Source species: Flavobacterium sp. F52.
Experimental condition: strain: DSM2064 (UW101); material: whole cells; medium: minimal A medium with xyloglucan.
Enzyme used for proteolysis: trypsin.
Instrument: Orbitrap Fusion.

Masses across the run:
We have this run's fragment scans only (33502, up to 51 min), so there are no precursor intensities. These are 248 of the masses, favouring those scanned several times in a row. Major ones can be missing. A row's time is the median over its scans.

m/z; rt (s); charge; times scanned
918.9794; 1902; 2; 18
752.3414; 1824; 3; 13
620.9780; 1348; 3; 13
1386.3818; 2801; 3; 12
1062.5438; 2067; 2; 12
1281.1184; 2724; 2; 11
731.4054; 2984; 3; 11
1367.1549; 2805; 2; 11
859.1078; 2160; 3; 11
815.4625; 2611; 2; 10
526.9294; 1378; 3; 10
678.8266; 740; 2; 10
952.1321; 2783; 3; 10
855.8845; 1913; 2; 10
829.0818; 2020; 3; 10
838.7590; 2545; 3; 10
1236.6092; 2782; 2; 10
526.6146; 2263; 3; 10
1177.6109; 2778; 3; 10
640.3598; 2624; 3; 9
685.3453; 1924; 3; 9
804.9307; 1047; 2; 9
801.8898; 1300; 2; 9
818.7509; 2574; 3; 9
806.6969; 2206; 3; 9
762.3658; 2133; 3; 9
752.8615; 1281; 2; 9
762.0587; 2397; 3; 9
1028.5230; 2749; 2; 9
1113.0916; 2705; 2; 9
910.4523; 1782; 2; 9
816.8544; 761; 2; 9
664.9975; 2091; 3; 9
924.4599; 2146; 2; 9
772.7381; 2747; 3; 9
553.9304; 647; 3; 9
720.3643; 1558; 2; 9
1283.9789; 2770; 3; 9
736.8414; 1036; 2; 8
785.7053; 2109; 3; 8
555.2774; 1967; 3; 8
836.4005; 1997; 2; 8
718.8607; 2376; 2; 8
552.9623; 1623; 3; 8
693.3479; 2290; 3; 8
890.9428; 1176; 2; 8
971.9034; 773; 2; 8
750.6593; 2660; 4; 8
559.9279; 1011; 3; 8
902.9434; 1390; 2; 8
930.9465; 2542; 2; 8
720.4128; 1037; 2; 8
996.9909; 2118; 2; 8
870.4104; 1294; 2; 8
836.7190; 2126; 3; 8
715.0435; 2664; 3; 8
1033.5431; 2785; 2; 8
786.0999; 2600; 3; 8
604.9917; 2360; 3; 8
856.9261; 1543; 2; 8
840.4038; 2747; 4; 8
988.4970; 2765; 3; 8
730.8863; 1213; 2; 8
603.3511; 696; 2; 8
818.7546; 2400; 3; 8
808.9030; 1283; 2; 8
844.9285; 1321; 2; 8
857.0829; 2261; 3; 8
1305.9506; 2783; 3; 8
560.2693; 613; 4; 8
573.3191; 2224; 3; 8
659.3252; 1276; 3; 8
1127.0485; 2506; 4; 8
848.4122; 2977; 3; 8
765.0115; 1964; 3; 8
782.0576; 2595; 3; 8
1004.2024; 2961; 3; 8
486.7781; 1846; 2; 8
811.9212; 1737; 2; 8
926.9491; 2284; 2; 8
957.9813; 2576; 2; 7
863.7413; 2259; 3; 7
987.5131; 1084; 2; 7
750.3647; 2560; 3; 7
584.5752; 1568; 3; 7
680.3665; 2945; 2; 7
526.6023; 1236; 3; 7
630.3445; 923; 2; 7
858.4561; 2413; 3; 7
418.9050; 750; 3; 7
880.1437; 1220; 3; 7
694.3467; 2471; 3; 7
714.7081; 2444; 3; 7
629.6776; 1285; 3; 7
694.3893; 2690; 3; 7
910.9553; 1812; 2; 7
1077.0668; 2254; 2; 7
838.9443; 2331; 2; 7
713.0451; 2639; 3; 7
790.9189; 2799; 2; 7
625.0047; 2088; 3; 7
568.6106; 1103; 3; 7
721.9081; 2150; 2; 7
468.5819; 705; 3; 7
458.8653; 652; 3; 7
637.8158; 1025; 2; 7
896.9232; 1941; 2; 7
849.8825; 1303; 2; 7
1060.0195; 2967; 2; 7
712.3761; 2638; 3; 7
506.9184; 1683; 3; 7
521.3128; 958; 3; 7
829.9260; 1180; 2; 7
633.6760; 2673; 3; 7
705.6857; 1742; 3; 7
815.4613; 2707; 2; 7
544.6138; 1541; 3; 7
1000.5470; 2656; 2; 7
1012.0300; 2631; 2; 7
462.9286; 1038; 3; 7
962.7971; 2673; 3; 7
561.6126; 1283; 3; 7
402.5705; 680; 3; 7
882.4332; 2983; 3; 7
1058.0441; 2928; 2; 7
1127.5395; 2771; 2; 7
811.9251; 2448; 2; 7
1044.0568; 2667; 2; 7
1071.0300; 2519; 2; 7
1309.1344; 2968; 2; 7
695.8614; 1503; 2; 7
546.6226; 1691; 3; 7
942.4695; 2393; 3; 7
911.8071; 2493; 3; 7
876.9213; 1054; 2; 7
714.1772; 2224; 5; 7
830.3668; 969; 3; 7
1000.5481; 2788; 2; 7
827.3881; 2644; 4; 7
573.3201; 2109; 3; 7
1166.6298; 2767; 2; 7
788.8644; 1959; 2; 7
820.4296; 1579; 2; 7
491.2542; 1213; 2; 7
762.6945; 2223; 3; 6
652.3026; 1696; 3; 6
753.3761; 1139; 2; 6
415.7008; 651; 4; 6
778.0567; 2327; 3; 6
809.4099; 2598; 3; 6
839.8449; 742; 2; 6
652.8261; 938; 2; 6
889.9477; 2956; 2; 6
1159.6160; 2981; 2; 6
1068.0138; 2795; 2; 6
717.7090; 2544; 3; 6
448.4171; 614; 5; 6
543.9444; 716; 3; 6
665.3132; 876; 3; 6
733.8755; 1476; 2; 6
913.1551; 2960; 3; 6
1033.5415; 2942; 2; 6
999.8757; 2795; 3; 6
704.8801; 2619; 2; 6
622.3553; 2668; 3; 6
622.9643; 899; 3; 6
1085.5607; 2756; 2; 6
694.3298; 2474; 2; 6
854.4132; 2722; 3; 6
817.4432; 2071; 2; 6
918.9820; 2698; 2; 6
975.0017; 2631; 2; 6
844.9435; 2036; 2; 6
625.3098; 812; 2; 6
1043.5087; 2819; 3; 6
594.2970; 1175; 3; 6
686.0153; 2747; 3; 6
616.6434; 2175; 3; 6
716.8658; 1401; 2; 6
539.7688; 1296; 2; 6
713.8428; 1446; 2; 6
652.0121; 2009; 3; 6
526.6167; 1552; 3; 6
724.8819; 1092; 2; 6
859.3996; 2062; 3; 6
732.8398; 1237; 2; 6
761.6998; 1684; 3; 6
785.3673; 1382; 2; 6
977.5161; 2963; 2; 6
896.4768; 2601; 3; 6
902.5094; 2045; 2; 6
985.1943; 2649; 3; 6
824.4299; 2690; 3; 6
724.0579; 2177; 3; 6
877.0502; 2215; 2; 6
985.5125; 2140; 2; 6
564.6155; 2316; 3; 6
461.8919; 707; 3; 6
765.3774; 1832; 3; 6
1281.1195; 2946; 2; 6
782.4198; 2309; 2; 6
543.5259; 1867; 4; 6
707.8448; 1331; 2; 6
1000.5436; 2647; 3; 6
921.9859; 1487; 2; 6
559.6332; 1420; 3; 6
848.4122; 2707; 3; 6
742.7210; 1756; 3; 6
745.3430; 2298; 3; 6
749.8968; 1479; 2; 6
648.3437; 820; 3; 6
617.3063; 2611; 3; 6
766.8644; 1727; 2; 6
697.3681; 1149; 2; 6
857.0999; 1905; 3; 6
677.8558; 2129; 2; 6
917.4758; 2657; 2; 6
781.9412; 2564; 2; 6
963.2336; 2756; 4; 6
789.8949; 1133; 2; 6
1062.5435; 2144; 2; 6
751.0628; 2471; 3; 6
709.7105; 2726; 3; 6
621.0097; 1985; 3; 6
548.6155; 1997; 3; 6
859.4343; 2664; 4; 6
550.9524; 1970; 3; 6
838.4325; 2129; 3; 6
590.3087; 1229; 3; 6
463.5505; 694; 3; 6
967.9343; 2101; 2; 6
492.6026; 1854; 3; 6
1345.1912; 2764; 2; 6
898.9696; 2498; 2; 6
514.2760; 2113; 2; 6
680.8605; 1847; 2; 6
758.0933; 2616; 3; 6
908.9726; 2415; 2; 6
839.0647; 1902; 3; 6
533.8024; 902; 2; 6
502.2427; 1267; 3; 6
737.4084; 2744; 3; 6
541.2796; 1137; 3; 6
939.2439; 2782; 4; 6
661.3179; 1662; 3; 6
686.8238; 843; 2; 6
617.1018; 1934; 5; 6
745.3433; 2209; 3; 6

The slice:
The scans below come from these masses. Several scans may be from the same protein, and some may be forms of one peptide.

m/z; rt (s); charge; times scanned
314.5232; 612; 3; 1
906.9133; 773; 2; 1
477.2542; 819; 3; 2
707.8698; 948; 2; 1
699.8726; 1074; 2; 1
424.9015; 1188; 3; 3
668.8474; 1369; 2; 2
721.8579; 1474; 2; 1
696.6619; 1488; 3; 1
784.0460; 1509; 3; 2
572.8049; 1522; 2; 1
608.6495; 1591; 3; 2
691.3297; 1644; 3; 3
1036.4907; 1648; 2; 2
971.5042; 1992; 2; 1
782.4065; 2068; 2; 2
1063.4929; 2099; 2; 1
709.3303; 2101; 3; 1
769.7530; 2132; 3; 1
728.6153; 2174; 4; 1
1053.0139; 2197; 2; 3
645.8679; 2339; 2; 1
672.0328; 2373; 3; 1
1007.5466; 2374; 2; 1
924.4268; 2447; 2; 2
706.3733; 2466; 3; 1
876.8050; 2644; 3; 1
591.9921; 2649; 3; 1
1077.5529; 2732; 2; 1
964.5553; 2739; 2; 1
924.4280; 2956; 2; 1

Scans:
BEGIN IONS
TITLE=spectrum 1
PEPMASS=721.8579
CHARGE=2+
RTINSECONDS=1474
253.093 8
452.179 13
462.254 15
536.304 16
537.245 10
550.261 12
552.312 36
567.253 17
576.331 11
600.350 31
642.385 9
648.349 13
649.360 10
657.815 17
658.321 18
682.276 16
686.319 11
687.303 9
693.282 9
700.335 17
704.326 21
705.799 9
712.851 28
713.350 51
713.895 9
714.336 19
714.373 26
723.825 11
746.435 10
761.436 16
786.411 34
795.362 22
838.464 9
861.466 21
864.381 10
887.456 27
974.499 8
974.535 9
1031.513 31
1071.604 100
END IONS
Proposed sequence: HDNSLDISVSEVK - 90%
Peaks accounted for: 253.093 = b2 | 462.254 = y4 | 567.253 = b5 | 648.349 = y6 | 682.276 = b6 | 712.851 = parent-H2O++ | 713.350 = parent-NH3++ | 761.436 = y7 | 795.362 = b7 | 864.381 = b8-H2O
Probably co-isolated: EPGEGSTAYTYIR, 2+, precursor 722.34. Ions: 552.312 = y4 | 786.411 = y6 | 887.456 = y7 | 1031.513 = y9

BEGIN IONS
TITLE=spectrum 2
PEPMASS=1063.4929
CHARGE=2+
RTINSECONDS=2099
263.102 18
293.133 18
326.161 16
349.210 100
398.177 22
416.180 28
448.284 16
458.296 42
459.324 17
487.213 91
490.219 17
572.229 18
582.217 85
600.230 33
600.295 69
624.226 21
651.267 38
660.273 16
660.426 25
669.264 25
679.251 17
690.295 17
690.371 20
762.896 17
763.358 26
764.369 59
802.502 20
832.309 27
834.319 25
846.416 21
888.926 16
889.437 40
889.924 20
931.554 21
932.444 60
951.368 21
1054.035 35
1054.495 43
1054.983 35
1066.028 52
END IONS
Proposed sequence: DFSSYSYTDEETLEALKK - 90%
Peaks accounted for: 263.102 = b2 | 459.324 = y4 | 572.229 = a5 | 582.217 = b5-H2O | 600.230 = b5 | 802.502 = y7 | 832.309 = b7-H2O | 888.926 = y15++ | 931.554 = y8 | 932.444 = y16++ | 951.368 = b8 | 1054.495 = parent-H2O++ | 1054.983 = parent-NH3++
Probably co-isolated: DAASAAIYGSQASNGVVLVTTK, 2+, precursor 1062.04. Ions: 349.210 = y3 | 487.213 = b6 | 600.295 = b7 | 660.426 = y6 | 763.358 = b8

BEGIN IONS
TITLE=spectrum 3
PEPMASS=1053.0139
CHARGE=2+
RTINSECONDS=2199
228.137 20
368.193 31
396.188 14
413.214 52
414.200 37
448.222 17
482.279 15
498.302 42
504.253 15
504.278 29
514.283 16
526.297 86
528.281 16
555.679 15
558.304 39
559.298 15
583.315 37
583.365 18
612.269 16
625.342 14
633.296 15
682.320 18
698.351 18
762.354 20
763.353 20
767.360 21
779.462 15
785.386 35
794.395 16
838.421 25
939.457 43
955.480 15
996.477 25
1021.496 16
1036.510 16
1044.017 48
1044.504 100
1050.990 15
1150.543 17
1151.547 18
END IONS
Proposed sequence: no peptide assigned

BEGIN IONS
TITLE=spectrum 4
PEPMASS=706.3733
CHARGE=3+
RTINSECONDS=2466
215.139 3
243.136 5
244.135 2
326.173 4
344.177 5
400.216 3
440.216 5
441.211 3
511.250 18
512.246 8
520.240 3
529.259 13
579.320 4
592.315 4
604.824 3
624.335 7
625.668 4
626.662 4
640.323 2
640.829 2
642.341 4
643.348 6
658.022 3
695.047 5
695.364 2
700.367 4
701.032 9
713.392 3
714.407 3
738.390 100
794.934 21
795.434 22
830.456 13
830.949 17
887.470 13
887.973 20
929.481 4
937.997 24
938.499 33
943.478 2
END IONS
Proposed sequence: EITNALPVAMLRPFSSAGSR - 90%
Peaks accounted for: 215.139 = a2 | 243.136 = b2 | 326.173 = b3-H2O | 344.177 = b3 | 400.216 = int(ITNA) | 440.216 = b4-H2O | 511.250 = b5-H2O | 529.259 = b5 | 604.824 = y11++ | 624.335 = b6-H2O | 625.668 = y18+++ | 640.323 = y12++ | 640.829 = y12++ isotope | 642.341 = b6 | 700.367 = parent-H2O+++ | 738.390 = y14++ | 794.934 = y15++ | 795.434 = y15++ isotope | 830.456 = y16++ | 887.470 = y17++ | 887.973 = y17++ isotope | 929.481 = y18-NH3++ | 937.997 = y18++ | 938.499 = y18++ isotope

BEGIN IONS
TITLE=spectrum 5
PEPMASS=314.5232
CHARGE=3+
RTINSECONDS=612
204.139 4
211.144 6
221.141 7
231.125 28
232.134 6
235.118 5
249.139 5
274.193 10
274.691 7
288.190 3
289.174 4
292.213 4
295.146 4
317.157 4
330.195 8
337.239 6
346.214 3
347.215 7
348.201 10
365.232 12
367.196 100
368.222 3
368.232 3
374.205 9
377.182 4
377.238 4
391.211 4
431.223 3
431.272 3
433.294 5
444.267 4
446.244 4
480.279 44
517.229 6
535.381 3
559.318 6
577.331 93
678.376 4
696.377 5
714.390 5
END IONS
Proposed sequence: VKHPLYGK - 99%
Peaks accounted for: 211.144 = b2-NH3 | 232.134 = y4-NH3++ | 235.118 = int(HP) | 288.190 = b5++ | 289.174 = y5++ | 337.239 = a3 | 347.215 = b3-H2O | 348.201 = b3-NH3 | 365.232 = b3 | 367.196 = y3 | 374.205 = int(PLY) | 444.267 = b4-H2O | 480.279 = y4 | 577.331 = y5 | 714.390 = y6

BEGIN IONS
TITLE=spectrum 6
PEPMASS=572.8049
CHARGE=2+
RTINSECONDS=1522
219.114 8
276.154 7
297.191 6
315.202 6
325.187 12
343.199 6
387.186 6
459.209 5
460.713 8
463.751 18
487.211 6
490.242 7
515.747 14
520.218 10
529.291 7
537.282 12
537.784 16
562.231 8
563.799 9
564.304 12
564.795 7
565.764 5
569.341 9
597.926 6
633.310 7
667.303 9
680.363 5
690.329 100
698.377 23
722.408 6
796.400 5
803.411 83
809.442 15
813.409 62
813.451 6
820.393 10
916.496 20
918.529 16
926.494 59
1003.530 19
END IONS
Proposed sequence: AFLDETLAHK - 99%
Peaks accounted for: 219.114 = b2 | 459.209 = int(LDET) | 463.751 = y8++ | 537.282 = y9++ | 537.784 = y9++ isotope | 563.799 = parent-H2O++ | 564.304 = parent-H2O++ isotope | 569.341 = y5 | 698.377 = y6 | 813.409 = y7 | 926.494 = y8
Probably co-isolated: AASIIGIDEEK, 2+, precursor 573.31. Ions: 276.154 = y2 | 343.199 = b4 | 633.310 = y5 | 690.329 = y6 | 803.411 = y7 | 916.496 = y8 | 1003.530 = y9

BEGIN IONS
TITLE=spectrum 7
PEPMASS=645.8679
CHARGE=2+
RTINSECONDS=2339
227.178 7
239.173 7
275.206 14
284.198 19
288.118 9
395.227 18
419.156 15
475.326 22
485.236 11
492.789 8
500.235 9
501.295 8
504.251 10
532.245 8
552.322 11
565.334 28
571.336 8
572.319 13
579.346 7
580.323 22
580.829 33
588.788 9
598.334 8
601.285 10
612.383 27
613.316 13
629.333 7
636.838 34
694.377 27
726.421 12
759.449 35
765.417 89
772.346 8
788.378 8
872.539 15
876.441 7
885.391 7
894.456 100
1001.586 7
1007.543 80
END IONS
Proposed sequence: VAILEAEGITFK - 99%
Peaks accounted for: 284.198 = b3 | 395.227 = y3 | 565.334 = y5 | 579.346 = b6-H2O | 694.377 = y6 | 765.417 = y7 | 876.441 = y8-H2O | 894.456 = y8 | 1007.543 = y9

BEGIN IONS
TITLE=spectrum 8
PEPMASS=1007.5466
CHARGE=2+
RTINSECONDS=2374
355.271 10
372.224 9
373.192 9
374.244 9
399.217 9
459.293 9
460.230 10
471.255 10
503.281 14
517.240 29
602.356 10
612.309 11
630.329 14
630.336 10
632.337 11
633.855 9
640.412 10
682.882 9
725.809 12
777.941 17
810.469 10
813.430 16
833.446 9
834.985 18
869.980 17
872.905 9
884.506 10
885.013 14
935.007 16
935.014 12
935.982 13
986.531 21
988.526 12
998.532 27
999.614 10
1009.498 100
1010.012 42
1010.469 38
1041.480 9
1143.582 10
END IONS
Proposed sequence: SC[+57.0215]VLGIIKDPVSIENIEK - 99%
Peaks accounted for: 355.271 = int(IIK) | 373.192 = int(C[+57.0215]VL) | 460.230 = b4 | 503.281 = y4 | 517.240 = b5 | 612.309 = b6-H2O | 630.329 = b6 | 632.337 = y5 | 682.882 = b13-H2O++ | 777.941 = y14++ | 813.430 = b15++ | 869.980 = b16++ | 986.531 = b9 | 998.532 = parent-H2O++ | 1143.582 = y10

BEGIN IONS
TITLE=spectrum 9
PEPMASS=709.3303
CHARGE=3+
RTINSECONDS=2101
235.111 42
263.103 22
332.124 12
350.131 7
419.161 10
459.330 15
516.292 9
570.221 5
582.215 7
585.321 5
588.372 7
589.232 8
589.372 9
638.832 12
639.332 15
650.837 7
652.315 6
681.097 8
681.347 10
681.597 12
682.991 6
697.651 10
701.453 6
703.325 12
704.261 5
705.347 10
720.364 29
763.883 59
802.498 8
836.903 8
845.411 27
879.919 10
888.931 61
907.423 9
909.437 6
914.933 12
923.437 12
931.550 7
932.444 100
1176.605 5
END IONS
Same neutral mass as scan 2, in a different charge state and at about the same time. Recurring here: that scan's b2, y4, y7, y8, y15++ and y16++.
Proposed sequence: DFSSYSYTDEETLEALKK - 99%
Peaks accounted for: 235.111 = a2 | 263.103 = b2 | 332.124 = b3-H2O | 350.131 = b3 | 419.161 = b4-H2O | 459.330 = y4 | 582.215 = b5-H2O | 588.372 = y5 | 638.832 = y11++ | 639.332 = y11++ isotope | 701.453 = y6 | 703.325 = parent-H2O+++ | 720.364 = y12++ | 763.883 = y13++ | 802.498 = y7 | 836.903 = y14-NH3++ | 845.411 = y14++ | 879.919 = y15-H2O++ | 888.931 = y15++ | 923.437 = y16-H2O++ | 931.550 = y8 | 932.444 = y16++

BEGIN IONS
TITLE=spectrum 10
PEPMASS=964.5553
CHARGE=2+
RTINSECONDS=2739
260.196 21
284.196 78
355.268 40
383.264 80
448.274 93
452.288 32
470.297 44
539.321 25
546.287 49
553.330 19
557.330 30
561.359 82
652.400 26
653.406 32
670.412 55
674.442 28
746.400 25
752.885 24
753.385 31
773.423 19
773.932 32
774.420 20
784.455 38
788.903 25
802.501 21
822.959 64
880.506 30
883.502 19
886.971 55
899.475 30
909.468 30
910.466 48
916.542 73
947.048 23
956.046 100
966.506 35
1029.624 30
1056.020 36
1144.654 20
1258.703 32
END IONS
Proposed sequence: IGIVSSLNDLNQIISTIK - 99%
Peaks accounted for: 260.196 = y2 | 284.196 = b3 | 355.268 = a4 | 383.264 = b4 | 448.274 = y4 | 452.288 = b5-H2O | 470.297 = b5 | 539.321 = b6-H2O | 557.330 = b6 | 561.359 = y5 | 652.400 = b7-H2O | 670.412 = b7 | 674.442 = y6 | 773.423 = y14++ | 784.455 = b8 | 802.501 = y7 | 822.959 = y15++ | 899.475 = b9 | 916.542 = y8 | 956.046 = parent-NH3++ | 1029.624 = y9 | 1144.654 = y10 | 1258.703 = y11

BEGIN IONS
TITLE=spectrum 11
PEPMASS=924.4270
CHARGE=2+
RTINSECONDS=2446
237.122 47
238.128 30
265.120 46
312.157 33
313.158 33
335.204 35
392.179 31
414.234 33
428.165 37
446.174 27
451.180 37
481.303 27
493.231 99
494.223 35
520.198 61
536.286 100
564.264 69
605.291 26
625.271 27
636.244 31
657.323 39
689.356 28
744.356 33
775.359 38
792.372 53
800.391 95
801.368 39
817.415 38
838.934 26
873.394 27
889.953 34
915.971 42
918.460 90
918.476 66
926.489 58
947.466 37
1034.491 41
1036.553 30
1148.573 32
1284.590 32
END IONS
Proposed sequence: TYLDASYSFGSFNTFK - 90%
Peaks accounted for: 237.122 = a2 | 265.120 = b2 | 392.179 = int(YLD) | 493.231 = b4 | 564.264 = b5 | 792.372 = y14++ | 800.391 = y7 | 947.466 = y8 | 1034.491 = y9 | 1284.590 = y11

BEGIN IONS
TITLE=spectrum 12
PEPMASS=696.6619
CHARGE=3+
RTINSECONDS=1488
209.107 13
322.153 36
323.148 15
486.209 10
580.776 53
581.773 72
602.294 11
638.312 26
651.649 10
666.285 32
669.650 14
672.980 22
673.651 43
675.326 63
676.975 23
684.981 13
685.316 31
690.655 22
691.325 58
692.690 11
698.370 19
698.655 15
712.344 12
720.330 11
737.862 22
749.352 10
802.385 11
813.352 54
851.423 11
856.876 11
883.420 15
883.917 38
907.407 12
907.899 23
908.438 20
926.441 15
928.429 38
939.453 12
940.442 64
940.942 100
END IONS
Proposed sequence: AHNYQTNVPHIFTAGDM[+15.9949]R - 99%
Peaks accounted for: 209.107 = b2 | 322.153 = y2 | 323.148 = b3 | 486.209 = b4 | 580.776 = y10++ | 581.773 = b10++ | 638.312 = b11++ | 666.285 = y6 | 672.980 = y17+++ | 675.326 = parent-CH4SO+++ | 690.655 = parent-H2O+++ | 737.862 = y13++ | 813.352 = y7 | 851.423 = y15-CH4SO++ | 883.420 = y15++ | 883.917 = b16++ | 908.438 = y8-H2O | 926.441 = y8 | 928.429 = b8 | 940.442 = y16++ | 940.942 = y16++ isotope

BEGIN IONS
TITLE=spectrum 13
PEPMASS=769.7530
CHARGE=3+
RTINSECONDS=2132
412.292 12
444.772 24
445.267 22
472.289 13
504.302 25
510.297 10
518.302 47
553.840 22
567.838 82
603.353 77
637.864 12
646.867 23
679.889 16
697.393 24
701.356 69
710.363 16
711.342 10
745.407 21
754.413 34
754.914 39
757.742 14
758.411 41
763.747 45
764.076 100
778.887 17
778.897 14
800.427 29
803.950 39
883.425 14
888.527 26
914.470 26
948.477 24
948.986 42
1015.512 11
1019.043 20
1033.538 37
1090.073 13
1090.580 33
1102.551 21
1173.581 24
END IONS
Proposed sequence: KLGLPIEHFVASTNVNDTVPR - 99%
Peaks accounted for: 412.292 = b4 | 444.772 = b8++ | 472.289 = y4 | 518.302 = b9++ | 567.838 = b10++ | 603.353 = b11++ | 637.864 = b12-H2O++ | 646.867 = b12++ | 697.393 = b13++ | 701.356 = y6 | 710.363 = y13++ | 745.407 = b14-H2O++ | 754.413 = b14++ | 754.914 = b14++ isotope | 763.747 = parent-H2O+++ | 764.076 = parent-NH3+++ | 778.897 = y14++ | 800.427 = y7 | 803.950 = b15++ | 888.527 = b8 | 914.470 = y8 | 948.477 = y17++ | 948.986 = y17++ isotope | 1015.512 = y9 | 1033.538 = y19++ | 1090.073 = y20++ | 1102.551 = y10 | 1173.581 = y11

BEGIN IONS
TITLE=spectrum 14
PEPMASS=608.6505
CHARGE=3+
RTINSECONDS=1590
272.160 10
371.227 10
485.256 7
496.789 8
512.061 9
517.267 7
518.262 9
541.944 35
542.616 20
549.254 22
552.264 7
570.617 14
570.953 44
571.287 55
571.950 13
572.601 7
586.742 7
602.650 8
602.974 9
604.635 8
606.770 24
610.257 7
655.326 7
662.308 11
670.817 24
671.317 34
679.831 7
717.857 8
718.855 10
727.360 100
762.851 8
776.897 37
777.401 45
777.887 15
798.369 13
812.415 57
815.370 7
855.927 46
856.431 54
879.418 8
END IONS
Proposed sequence: LSAVLKDENDRNFFR - 99%
Peaks accounted for: 272.160 = b3 | 371.227 = b4 | 518.262 = y12+++ | 541.944 = y13+++ | 549.254 = y8++ | 570.953 = y14+++ | 571.287 = y14+++ isotope | 602.650 = parent-H2O+++ | 602.974 = parent-NH3+++ | 606.770 = y9++ | 662.308 = y10-NH3++ | 670.817 = y10++ | 671.317 = y10++ isotope | 727.360 = y11++ | 776.897 = y12++ | 777.401 = y12++ isotope | 812.415 = y13++ | 855.927 = y14++ | 856.431 = y14++ isotope

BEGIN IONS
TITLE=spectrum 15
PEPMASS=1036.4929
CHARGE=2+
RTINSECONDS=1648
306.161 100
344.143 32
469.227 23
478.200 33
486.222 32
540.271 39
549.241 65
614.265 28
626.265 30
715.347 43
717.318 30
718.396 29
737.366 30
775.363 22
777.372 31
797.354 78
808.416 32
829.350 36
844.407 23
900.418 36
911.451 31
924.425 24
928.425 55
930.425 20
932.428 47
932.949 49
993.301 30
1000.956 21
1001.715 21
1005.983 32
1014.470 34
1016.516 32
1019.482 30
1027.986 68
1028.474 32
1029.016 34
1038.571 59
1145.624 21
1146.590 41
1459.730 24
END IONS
Against scan 12, this peptide measures about 15.99 Da lighter. Shared peaks include that scan's b8. Moved by the same mass, divided by the ion's charge: scan 12's y2 to 306.161, y7 to 797.354, y16++ to 932.428.
Proposed sequence: AHNYQTNVPHIFTAGDMR - 99%
Peaks accounted for: 306.161 = y2 | 478.200 = y4 | 549.241 = y5 | 614.265 = b5 | 797.354 = y7 | 829.350 = b7 | 900.418 = a8 | 928.425 = b8 | 932.428 = y16++ | 1000.956 = y17++ | 1027.986 = parent-NH3++

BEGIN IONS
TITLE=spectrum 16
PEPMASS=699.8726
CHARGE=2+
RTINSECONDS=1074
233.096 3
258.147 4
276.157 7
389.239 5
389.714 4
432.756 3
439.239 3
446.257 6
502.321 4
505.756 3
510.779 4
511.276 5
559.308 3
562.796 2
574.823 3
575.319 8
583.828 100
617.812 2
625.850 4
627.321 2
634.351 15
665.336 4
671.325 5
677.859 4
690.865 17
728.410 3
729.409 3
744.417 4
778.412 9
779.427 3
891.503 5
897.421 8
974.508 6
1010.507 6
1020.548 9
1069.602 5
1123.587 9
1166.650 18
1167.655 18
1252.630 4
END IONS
Proposed sequence: MTPGQRPELIEK - 99%
Peaks accounted for: 233.096 = b2 | 258.147 = y2-H2O | 276.157 = y2 | 389.239 = y3 | 439.239 = int(PGQR) | 502.321 = y4 | 505.756 = b9++ | 574.823 = y10-H2O++ | 575.319 = y10-NH3++ | 583.828 = y10++ | 617.812 = b11-H2O++ | 634.351 = y11++ | 665.336 = int(PGQRPE) | 671.325 = b6 | 690.865 = parent-H2O++ | 728.410 = y6 | 897.421 = b8 | 1010.507 = b9 | 1069.602 = y9 | 1123.587 = b10 | 1166.650 = y10 | 1167.655 = y10 isotope | 1252.630 = b11

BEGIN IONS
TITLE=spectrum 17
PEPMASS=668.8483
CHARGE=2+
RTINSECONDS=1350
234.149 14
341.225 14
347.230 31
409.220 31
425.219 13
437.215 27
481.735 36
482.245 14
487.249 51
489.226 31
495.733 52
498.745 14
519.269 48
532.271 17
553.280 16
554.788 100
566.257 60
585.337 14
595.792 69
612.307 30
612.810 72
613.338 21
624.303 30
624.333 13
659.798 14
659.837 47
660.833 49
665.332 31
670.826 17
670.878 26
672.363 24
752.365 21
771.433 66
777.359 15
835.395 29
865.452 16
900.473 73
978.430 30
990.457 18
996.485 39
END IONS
Proposed sequence: INIMLQHPENK - 90%
Peaks accounted for: 487.249 = y4 | 498.745 = y8++ | 585.337 = b5 | 595.792 = b10++ | 612.307 = y10++ | 624.303 = y5 | 659.837 = parent-H2O++ | 752.365 = y6 | 865.452 = y7 | 996.485 = y8

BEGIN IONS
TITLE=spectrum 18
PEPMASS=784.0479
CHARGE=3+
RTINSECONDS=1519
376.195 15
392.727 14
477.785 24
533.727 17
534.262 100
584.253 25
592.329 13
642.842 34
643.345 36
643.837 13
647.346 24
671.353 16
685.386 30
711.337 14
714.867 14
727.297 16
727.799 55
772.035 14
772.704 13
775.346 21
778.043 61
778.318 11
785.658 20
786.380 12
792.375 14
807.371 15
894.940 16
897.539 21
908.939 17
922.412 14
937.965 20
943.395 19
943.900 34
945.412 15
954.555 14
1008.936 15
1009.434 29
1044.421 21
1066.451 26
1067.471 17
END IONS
Proposed sequence: ATGKDVIVIGGGDTGSDC[+57.0215]IGTSNR - 99%
Peaks accounted for: 376.195 = y3 | 392.727 = b8++ | 477.785 = b10++ | 533.727 = y10++ | 534.262 = y5 | 584.253 = y11++ | 592.329 = b13++ | 642.842 = b14++ | 643.345 = b14++ isotope | 647.346 = y6 | 671.353 = b15++ | 685.386 = b7 | 714.867 = b16++ | 727.297 = y15++ | 778.043 = parent-H2O+++ | 807.371 = y7 | 897.539 = b9 | 908.939 = b19++ | 922.412 = y8 | 954.555 = b10 | 1009.434 = y9 | 1066.451 = y10

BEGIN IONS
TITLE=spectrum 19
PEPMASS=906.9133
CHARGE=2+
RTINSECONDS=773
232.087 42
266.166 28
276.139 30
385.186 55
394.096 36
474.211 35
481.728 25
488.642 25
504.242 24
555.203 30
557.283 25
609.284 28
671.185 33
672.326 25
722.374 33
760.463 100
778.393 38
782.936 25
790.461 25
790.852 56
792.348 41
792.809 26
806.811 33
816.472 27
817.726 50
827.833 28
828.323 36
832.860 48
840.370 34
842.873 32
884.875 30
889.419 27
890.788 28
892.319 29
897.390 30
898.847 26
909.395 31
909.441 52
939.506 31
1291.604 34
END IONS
Proposed sequence: KYTESISEGEQNNDAK - 60%
Peaks accounted for: 504.242 = b4-H2O | 609.284 = b5 | 722.374 = b6 | 842.873 = y15++

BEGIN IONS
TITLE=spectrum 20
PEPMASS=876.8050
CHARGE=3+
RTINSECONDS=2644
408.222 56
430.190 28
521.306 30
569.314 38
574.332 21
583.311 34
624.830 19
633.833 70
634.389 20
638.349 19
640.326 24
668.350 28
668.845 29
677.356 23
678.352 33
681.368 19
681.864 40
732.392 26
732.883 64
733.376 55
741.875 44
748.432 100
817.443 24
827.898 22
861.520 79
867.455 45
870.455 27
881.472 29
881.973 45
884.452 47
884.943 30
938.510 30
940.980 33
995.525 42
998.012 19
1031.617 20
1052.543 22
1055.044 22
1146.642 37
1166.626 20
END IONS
Proposed sequence: GKDEPLNIQGITSEN[+0.9840]GLINIIFNK - 90%
Peaks accounted for: 408.222 = y3 | 430.190 = b4 | 521.306 = y4 | 583.311 = b11++ | 624.830 = b12-H2O++ | 633.833 = b12++ | 634.389 = y5 | 638.349 = y11++ | 640.326 = b6 | 668.350 = b13-H2O++ | 668.845 = b13-NH3++ | 677.356 = b13++ | 681.864 = y12++ | 732.392 = y13++ | 732.883 = b14-H2O++ | 741.875 = b14++ | 748.432 = y6 | 817.443 = y15++ | 827.898 = b16++ | 861.520 = y7 | 867.455 = b8 | 881.472 = y16++ | 881.973 = y16++ isotope | 884.452 = b17++ | 940.980 = b18++ | 995.525 = b9 | 998.012 = b19++ | 1031.617 = y9 | 1052.543 = b10 | 1146.642 = y10

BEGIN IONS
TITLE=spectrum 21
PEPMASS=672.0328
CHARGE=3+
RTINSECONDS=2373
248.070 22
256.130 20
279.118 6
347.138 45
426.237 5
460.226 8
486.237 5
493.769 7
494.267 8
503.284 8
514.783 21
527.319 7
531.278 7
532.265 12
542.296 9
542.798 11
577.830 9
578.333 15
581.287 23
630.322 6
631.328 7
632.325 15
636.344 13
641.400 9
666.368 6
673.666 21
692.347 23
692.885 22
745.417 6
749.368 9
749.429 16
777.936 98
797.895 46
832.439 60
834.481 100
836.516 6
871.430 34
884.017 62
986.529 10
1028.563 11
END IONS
Same neutral mass as scan 8, in a different charge state and at about the same time. The peaks in common include scan 8's b4, b6, b9, y4, y5 and y14++.
Proposed sequence: SC[+57.0215]VLGIIKDPVSIENIEK - 99%
Peaks accounted for: 248.070 = b2 | 347.138 = b3 | 460.226 = b4 | 493.769 = b9++ | 494.267 = b9++ isotope | 503.284 = y4 | 514.783 = y9++ | 542.296 = b10++ | 542.798 = b10++ isotope | 630.322 = b6 | 632.325 = y5 | 636.344 = y11++ | 692.885 = y12++ | 745.417 = y6 | 749.429 = y13++ | 777.936 = y14++ | 832.439 = y7 | 834.481 = y15++ | 884.017 = y16++ | 986.529 = b9 | 1028.563 = y9

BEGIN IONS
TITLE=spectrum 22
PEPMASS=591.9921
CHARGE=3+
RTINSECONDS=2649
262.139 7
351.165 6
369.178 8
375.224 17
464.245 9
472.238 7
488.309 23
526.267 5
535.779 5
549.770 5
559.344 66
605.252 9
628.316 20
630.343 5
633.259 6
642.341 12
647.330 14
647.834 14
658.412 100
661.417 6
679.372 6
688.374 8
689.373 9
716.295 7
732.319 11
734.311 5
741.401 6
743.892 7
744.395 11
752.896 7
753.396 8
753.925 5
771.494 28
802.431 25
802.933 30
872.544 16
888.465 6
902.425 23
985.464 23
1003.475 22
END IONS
Proposed sequence: GLVEKDMETIVALIDK - 99%
Peaks accounted for: 262.139 = y2 | 375.224 = y3 | 472.238 = int(VEKD) | 488.309 = y4 | 559.344 = y5 | 642.341 = b6 | 658.412 = y6 | 679.372 = y12-H2O++ | 688.374 = y12++ | 743.892 = y13-H2O++ | 744.395 = y13-H2O++ isotope | 752.896 = y13++ | 753.396 = y13++ isotope | 771.494 = y7 | 802.431 = y14++ | 802.933 = y14++ isotope | 872.544 = y8 | 902.425 = b8 | 985.464 = b9-H2O | 1003.475 = b9

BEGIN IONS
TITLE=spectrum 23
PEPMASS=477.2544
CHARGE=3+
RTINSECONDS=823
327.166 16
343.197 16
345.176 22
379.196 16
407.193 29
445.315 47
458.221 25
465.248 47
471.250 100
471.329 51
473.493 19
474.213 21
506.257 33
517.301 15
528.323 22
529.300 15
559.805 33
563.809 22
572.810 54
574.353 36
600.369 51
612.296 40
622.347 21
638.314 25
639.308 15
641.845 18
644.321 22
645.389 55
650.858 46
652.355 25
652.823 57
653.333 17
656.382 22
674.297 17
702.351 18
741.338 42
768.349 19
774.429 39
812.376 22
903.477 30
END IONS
Proposed sequence: unassigned

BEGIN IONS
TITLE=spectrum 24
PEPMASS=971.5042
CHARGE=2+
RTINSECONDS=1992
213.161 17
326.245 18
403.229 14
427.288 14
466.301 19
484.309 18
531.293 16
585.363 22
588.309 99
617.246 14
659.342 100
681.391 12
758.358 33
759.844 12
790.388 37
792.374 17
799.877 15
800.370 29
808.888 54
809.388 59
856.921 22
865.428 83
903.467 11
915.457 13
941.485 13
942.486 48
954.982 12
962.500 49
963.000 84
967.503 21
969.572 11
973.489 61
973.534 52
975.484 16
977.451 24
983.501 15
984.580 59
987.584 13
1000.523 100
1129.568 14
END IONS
Proposed sequence: IVITGTNNEPLMAGQDIR - 99%
Peaks accounted for: 213.161 = b2 | 326.245 = b3 | 403.229 = y3 | 427.288 = b4 | 466.301 = b5-H2O | 484.309 = b5 | 531.293 = y4 | 585.363 = b6 | 588.309 = y5 | 659.342 = y6 | 681.391 = b7-H2O | 758.358 = y14++ | 790.388 = y7 | 799.877 = y15-H2O++ | 800.370 = y15-NH3++ | 808.888 = y15++ | 809.388 = y15++ isotope | 856.921 = y16-NH3++ | 865.428 = y16++ | 903.467 = y8 | 942.486 = b9 | 962.500 = parent-H2O++ | 963.000 = parent-NH3++ | 983.501 = y9-NH3 | 1000.523 = y9 | 1129.568 = y10

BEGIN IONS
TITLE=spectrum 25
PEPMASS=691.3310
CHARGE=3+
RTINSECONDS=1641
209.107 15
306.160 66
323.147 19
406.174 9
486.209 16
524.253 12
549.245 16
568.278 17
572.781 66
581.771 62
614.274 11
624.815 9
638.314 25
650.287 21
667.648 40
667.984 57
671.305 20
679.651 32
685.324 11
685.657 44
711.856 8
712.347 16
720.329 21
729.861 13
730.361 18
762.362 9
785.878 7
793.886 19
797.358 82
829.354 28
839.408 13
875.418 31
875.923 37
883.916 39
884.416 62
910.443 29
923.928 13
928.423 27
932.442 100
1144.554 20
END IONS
The same neutral mass as scan 15, in a different charge state and at about the same time. The peaks in common include that scan's b5, b7, b8, y2, y5, y7 and y16++.
Proposed sequence: AHNYQTNVPHIFTAGDMR - 99%
Peaks accounted for: 209.107 = b2 | 306.160 = y2 | 323.147 = b3 | 406.174 = b7-H2O++ | 486.209 = b4 | 524.253 = y9++ | 549.245 = y5 | 572.781 = y10++ | 581.771 = b10++ | 614.274 = b5 | 638.314 = b11++ | 650.287 = y6 | 667.648 = y17+++ | 667.984 = y17+++ isotope | 685.324 = parent-H2O+++ | 685.657 = parent-NH3+++ | 711.856 = b12++ | 729.861 = y13++ | 730.361 = y13++ isotope | 762.362 = b13++ | 793.886 = y14++ | 797.358 = y7 | 829.354 = b7 | 875.418 = y15++ | 875.923 = y15++ isotope | 883.916 = b16++ | 884.416 = b16++ isotope | 910.443 = y8 | 923.928 = y16-NH3++ | 928.423 = b8 | 932.442 = y16++ | 1144.554 = y10

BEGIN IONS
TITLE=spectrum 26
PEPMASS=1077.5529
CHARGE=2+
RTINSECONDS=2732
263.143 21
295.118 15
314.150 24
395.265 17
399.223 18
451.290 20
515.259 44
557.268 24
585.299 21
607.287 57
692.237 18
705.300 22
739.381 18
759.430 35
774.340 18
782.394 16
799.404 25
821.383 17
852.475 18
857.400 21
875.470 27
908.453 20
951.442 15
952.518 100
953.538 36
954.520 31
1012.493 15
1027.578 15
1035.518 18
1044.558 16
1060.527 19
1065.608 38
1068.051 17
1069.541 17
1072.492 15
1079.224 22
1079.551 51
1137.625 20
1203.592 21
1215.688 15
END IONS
Proposed sequence: MLNTFTFYAIPILNPDGAR - 60%
Peaks accounted for: 395.265 = int(AIPI) | 515.259 = y5 | 607.287 = b5 | 952.518 = y9 | 1065.608 = y10 | 1072.492 = b9-NH3

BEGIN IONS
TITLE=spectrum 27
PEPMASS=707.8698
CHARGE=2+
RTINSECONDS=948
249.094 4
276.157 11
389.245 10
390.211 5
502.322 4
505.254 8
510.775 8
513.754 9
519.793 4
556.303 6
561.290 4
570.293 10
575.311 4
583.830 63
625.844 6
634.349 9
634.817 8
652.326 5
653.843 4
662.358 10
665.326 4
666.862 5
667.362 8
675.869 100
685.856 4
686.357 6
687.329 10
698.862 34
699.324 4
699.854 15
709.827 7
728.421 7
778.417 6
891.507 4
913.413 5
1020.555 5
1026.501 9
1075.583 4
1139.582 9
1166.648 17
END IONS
Against scan 16, the neutral mass is about 15.99 Da heavier. Recurring here: that scan's y2, y3, y4, y6, y10, y10++ and y11++. Shifted by that mass, divided by the ion's charge: that scan's b2 to 249.094, b6 to 687.329, b8 to 913.413, b9 to 1026.501, b9++ to 513.754.
Proposed sequence: M[+15.9949]TPGQRPELIEK - 99%
Peaks accounted for: 249.094 = b2 | 276.157 = y2 | 389.245 = y3 | 502.322 = y4 | 513.754 = b9++ | 561.290 = b10-H2O++ | 570.293 = b10++ | 575.311 = y10-NH3++ | 583.830 = y10++ | 625.844 = y11-NH3++ | 634.349 = y11++ | 634.817 = b11++ | 675.869 = parent-CH4SO++ | 687.329 = b6 | 698.862 = parent-H2O++ | 728.421 = y6 | 913.413 = b8 | 1026.501 = b9 | 1075.583 = b10-CH4SO | 1139.582 = b10 | 1166.648 = y10

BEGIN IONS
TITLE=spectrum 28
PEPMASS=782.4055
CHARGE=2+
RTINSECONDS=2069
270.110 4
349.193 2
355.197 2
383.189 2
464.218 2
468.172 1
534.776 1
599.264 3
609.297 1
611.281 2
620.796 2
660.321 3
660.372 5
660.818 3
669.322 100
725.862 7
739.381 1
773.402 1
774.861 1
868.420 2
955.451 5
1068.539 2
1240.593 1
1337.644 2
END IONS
Proposed sequence: LLPGDLSEKFDMAK - 99%
Peaks accounted for: 270.110 = int(PGD) | 349.193 = y3 | 464.218 = y4 | 534.776 = y9++ | 599.264 = int(PGDLSE) | 611.281 = y5 | 620.796 = y11++ | 660.321 = y12-H2O++ | 660.818 = y12-NH3++ | 669.322 = y12++ | 725.862 = y13++ | 739.381 = y6 | 773.402 = parent-H2O++ | 868.420 = y7 | 955.451 = y8 | 1068.539 = y9 | 1240.593 = y11 | 1337.644 = y12

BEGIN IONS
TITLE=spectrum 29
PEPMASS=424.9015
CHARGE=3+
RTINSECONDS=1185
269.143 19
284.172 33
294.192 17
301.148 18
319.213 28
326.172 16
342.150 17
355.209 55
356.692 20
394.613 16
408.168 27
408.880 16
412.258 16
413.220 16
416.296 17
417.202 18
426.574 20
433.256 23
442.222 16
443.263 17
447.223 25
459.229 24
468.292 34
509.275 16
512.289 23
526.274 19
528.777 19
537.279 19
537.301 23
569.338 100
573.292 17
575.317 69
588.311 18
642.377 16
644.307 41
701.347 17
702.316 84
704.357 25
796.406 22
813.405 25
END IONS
Compared with scan 6, this peptide measures about 128.09 Da heavier. Shared peaks include scan 6's y5, y7 and y9++.
Proposed sequence: KAFLDETLAHK - 99%
Peaks accounted for: 284.172 = y2 | 319.213 = a3 | 355.209 = y3 | 443.263 = b4-NH3 | 447.223 = int(AFLD) | 468.292 = y4 | 537.279 = y9++ | 569.338 = y5 | 575.317 = b5 | 704.357 = b6 | 813.405 = y7

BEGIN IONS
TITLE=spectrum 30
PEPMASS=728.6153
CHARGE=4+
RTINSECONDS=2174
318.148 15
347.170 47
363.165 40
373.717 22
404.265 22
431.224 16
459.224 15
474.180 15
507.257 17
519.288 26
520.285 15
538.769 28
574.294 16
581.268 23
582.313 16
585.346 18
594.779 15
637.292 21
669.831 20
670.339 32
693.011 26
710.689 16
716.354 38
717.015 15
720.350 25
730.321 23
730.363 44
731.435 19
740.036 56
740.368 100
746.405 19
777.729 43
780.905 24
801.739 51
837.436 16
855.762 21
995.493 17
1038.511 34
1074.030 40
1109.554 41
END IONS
Proposed sequence: FAQYAIAASDEAIKDAGLTNDNIDKTR - 99%
Peaks accounted for: 347.170 = b3 | 363.165 = int(AQY) | 373.717 = y6++ | 404.265 = y3 | 431.224 = y7++ | 519.288 = y4 | 538.769 = y9++ | 581.268 = b5 | 582.313 = y16+++ | 716.354 = y20+++ | 740.036 = y21+++ | 740.368 = b14++ | 746.405 = y6 | 777.729 = y22+++ | 780.905 = y14++ | 837.436 = y15++ | 855.762 = y24+++ | 1038.511 = y19++ | 1074.030 = y20++ | 1109.554 = y21++

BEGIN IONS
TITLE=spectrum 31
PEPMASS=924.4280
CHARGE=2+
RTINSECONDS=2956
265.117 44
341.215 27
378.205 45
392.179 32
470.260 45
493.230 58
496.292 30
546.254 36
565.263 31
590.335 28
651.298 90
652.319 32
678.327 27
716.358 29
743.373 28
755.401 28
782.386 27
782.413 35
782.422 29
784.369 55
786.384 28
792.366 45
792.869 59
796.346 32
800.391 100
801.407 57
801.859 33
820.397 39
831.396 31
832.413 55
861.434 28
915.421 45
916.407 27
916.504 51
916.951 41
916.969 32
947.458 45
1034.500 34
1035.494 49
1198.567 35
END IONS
The same precursor as scan 11, but 8 min later. Shared peaks include scan 11's b2, b4, y7, y8, y9 and y14++.
Proposed sequence: TYLDASYSFGSFNTFK - 99%
Peaks accounted for: 265.117 = b2 | 378.205 = b3 | 392.179 = int(YLD) | 493.230 = b4 | 546.254 = b5-H2O | 651.298 = b6 | 678.327 = y12++ | 743.373 = y6 | 782.386 = y7-H2O | 792.366 = y14++ | 792.869 = y14++ isotope | 796.346 = b7-H2O | 800.391 = y7 | 915.421 = parent-H2O++ | 947.458 = y8 | 1034.500 = y9

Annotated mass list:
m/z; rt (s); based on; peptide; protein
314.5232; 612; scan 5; VKHPLYGK; rpsQ
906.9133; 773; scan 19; KYTESISEGEQNNDAK (uncertain); -
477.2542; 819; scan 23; unassigned; -
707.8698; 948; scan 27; M[+15.9949]TPGQRPELIEK; Glutamate synthase [NADPH] small chain (A0AAC9CZ13)
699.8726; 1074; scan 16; MTPGQRPELIEK; Glutamate synthase [NADPH] small chain (A0AAC9CZ13)
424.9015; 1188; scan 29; KAFLDETLAHK; Threonine synthase (A0ABY0LHE4)
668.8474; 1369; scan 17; INIMLQHPENK; -
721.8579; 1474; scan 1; HDNSLDISVSEVK; -
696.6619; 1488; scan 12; AHNYQTNVPHIFTAGDM[+15.9949]R; Glutamate synthase [NADPH] small chain (A0AAC9CZ13)
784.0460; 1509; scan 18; ATGKDVIVIGGGDTGSDC[+57.0215]IGTSNR; Glutamate synthase [NADPH] small chain (A0AAC9CZ13)
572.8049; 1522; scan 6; AFLDETLAHK; Threonine synthase (A0ABY0LHE4)
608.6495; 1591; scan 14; LSAVLKDENDRNFFR; -
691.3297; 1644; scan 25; AHNYQTNVPHIFTAGDMR; Glutamate synthase [NADPH] small chain (A0AAC9CZ13)
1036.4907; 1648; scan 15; AHNYQTNVPHIFTAGDMR; Glutamate synthase [NADPH] small chain (A0AAC9CZ13)
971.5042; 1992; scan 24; IVITGTNNEPLMAGQDIR; -
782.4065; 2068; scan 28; LLPGDLSEKFDMAK; Short-chain dehydrogenase/reductase SDR (A0A444W4F4)
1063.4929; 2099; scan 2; DFSSYSYTDEETLEALKK; Threonine synthase (A0ABY0LHE4)
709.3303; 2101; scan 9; DFSSYSYTDEETLEALKK; Threonine synthase (A0ABY0LHE4)
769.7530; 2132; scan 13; KLGLPIEHFVASTNVNDTVPR; Threonine synthase (A0ABY0LHE4)
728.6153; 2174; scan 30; FAQYAIAASDEAIKDAGLTNDNIDKTR; -
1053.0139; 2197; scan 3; unassigned; -
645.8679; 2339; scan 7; VAILEAEGITFK; Glutamate synthase [NADPH] small chain (A0AAC9CZ13)
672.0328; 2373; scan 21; SC[+57.0215]VLGIIKDPVSIENIEK; Glutamate synthase [NADPH] small chain (A0AAC9CZ13)
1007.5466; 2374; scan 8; SC[+57.0215]VLGIIKDPVSIENIEK; Glutamate synthase [NADPH] small chain (A0AAC9CZ13)
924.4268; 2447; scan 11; TYLDASYSFGSFNTFK; -
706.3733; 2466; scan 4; EITNALPVAMLRPFSSAGSR; spmB
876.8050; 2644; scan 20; GKDEPLNIQGITSEN[+0.9840]GLINIIFNK; -
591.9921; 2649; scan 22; GLVEKDMETIVALIDK; -
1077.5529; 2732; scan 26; MLNTFTFYAIPILNPDGAR (uncertain); -
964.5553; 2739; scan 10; IGIVSSLNDLNQIISTIK; -
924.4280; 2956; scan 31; TYLDASYSFGSFNTFK; -

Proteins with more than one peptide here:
- Scans 2, 6, 9, 13 and 29: 4 peptides of Threonine synthase (SAMN02927916_1356, A0ABY0LHE4, Flavobacterium anhuiense). These scans cover residues 198-208, 262-282 and 327-344 of its 429 residues.
- Scans 7, 8, 12, 15, 16, 18, 21, 25 and 27: 5 peptides of Glutamate synthase [NADPH] small chain (gltB_2, A0AAC9CZ13, Flavobacterium anhuiense). These scans cover residues 104-121, 200-211, 278-301, 374-385 and 426-443 of its 484 residues.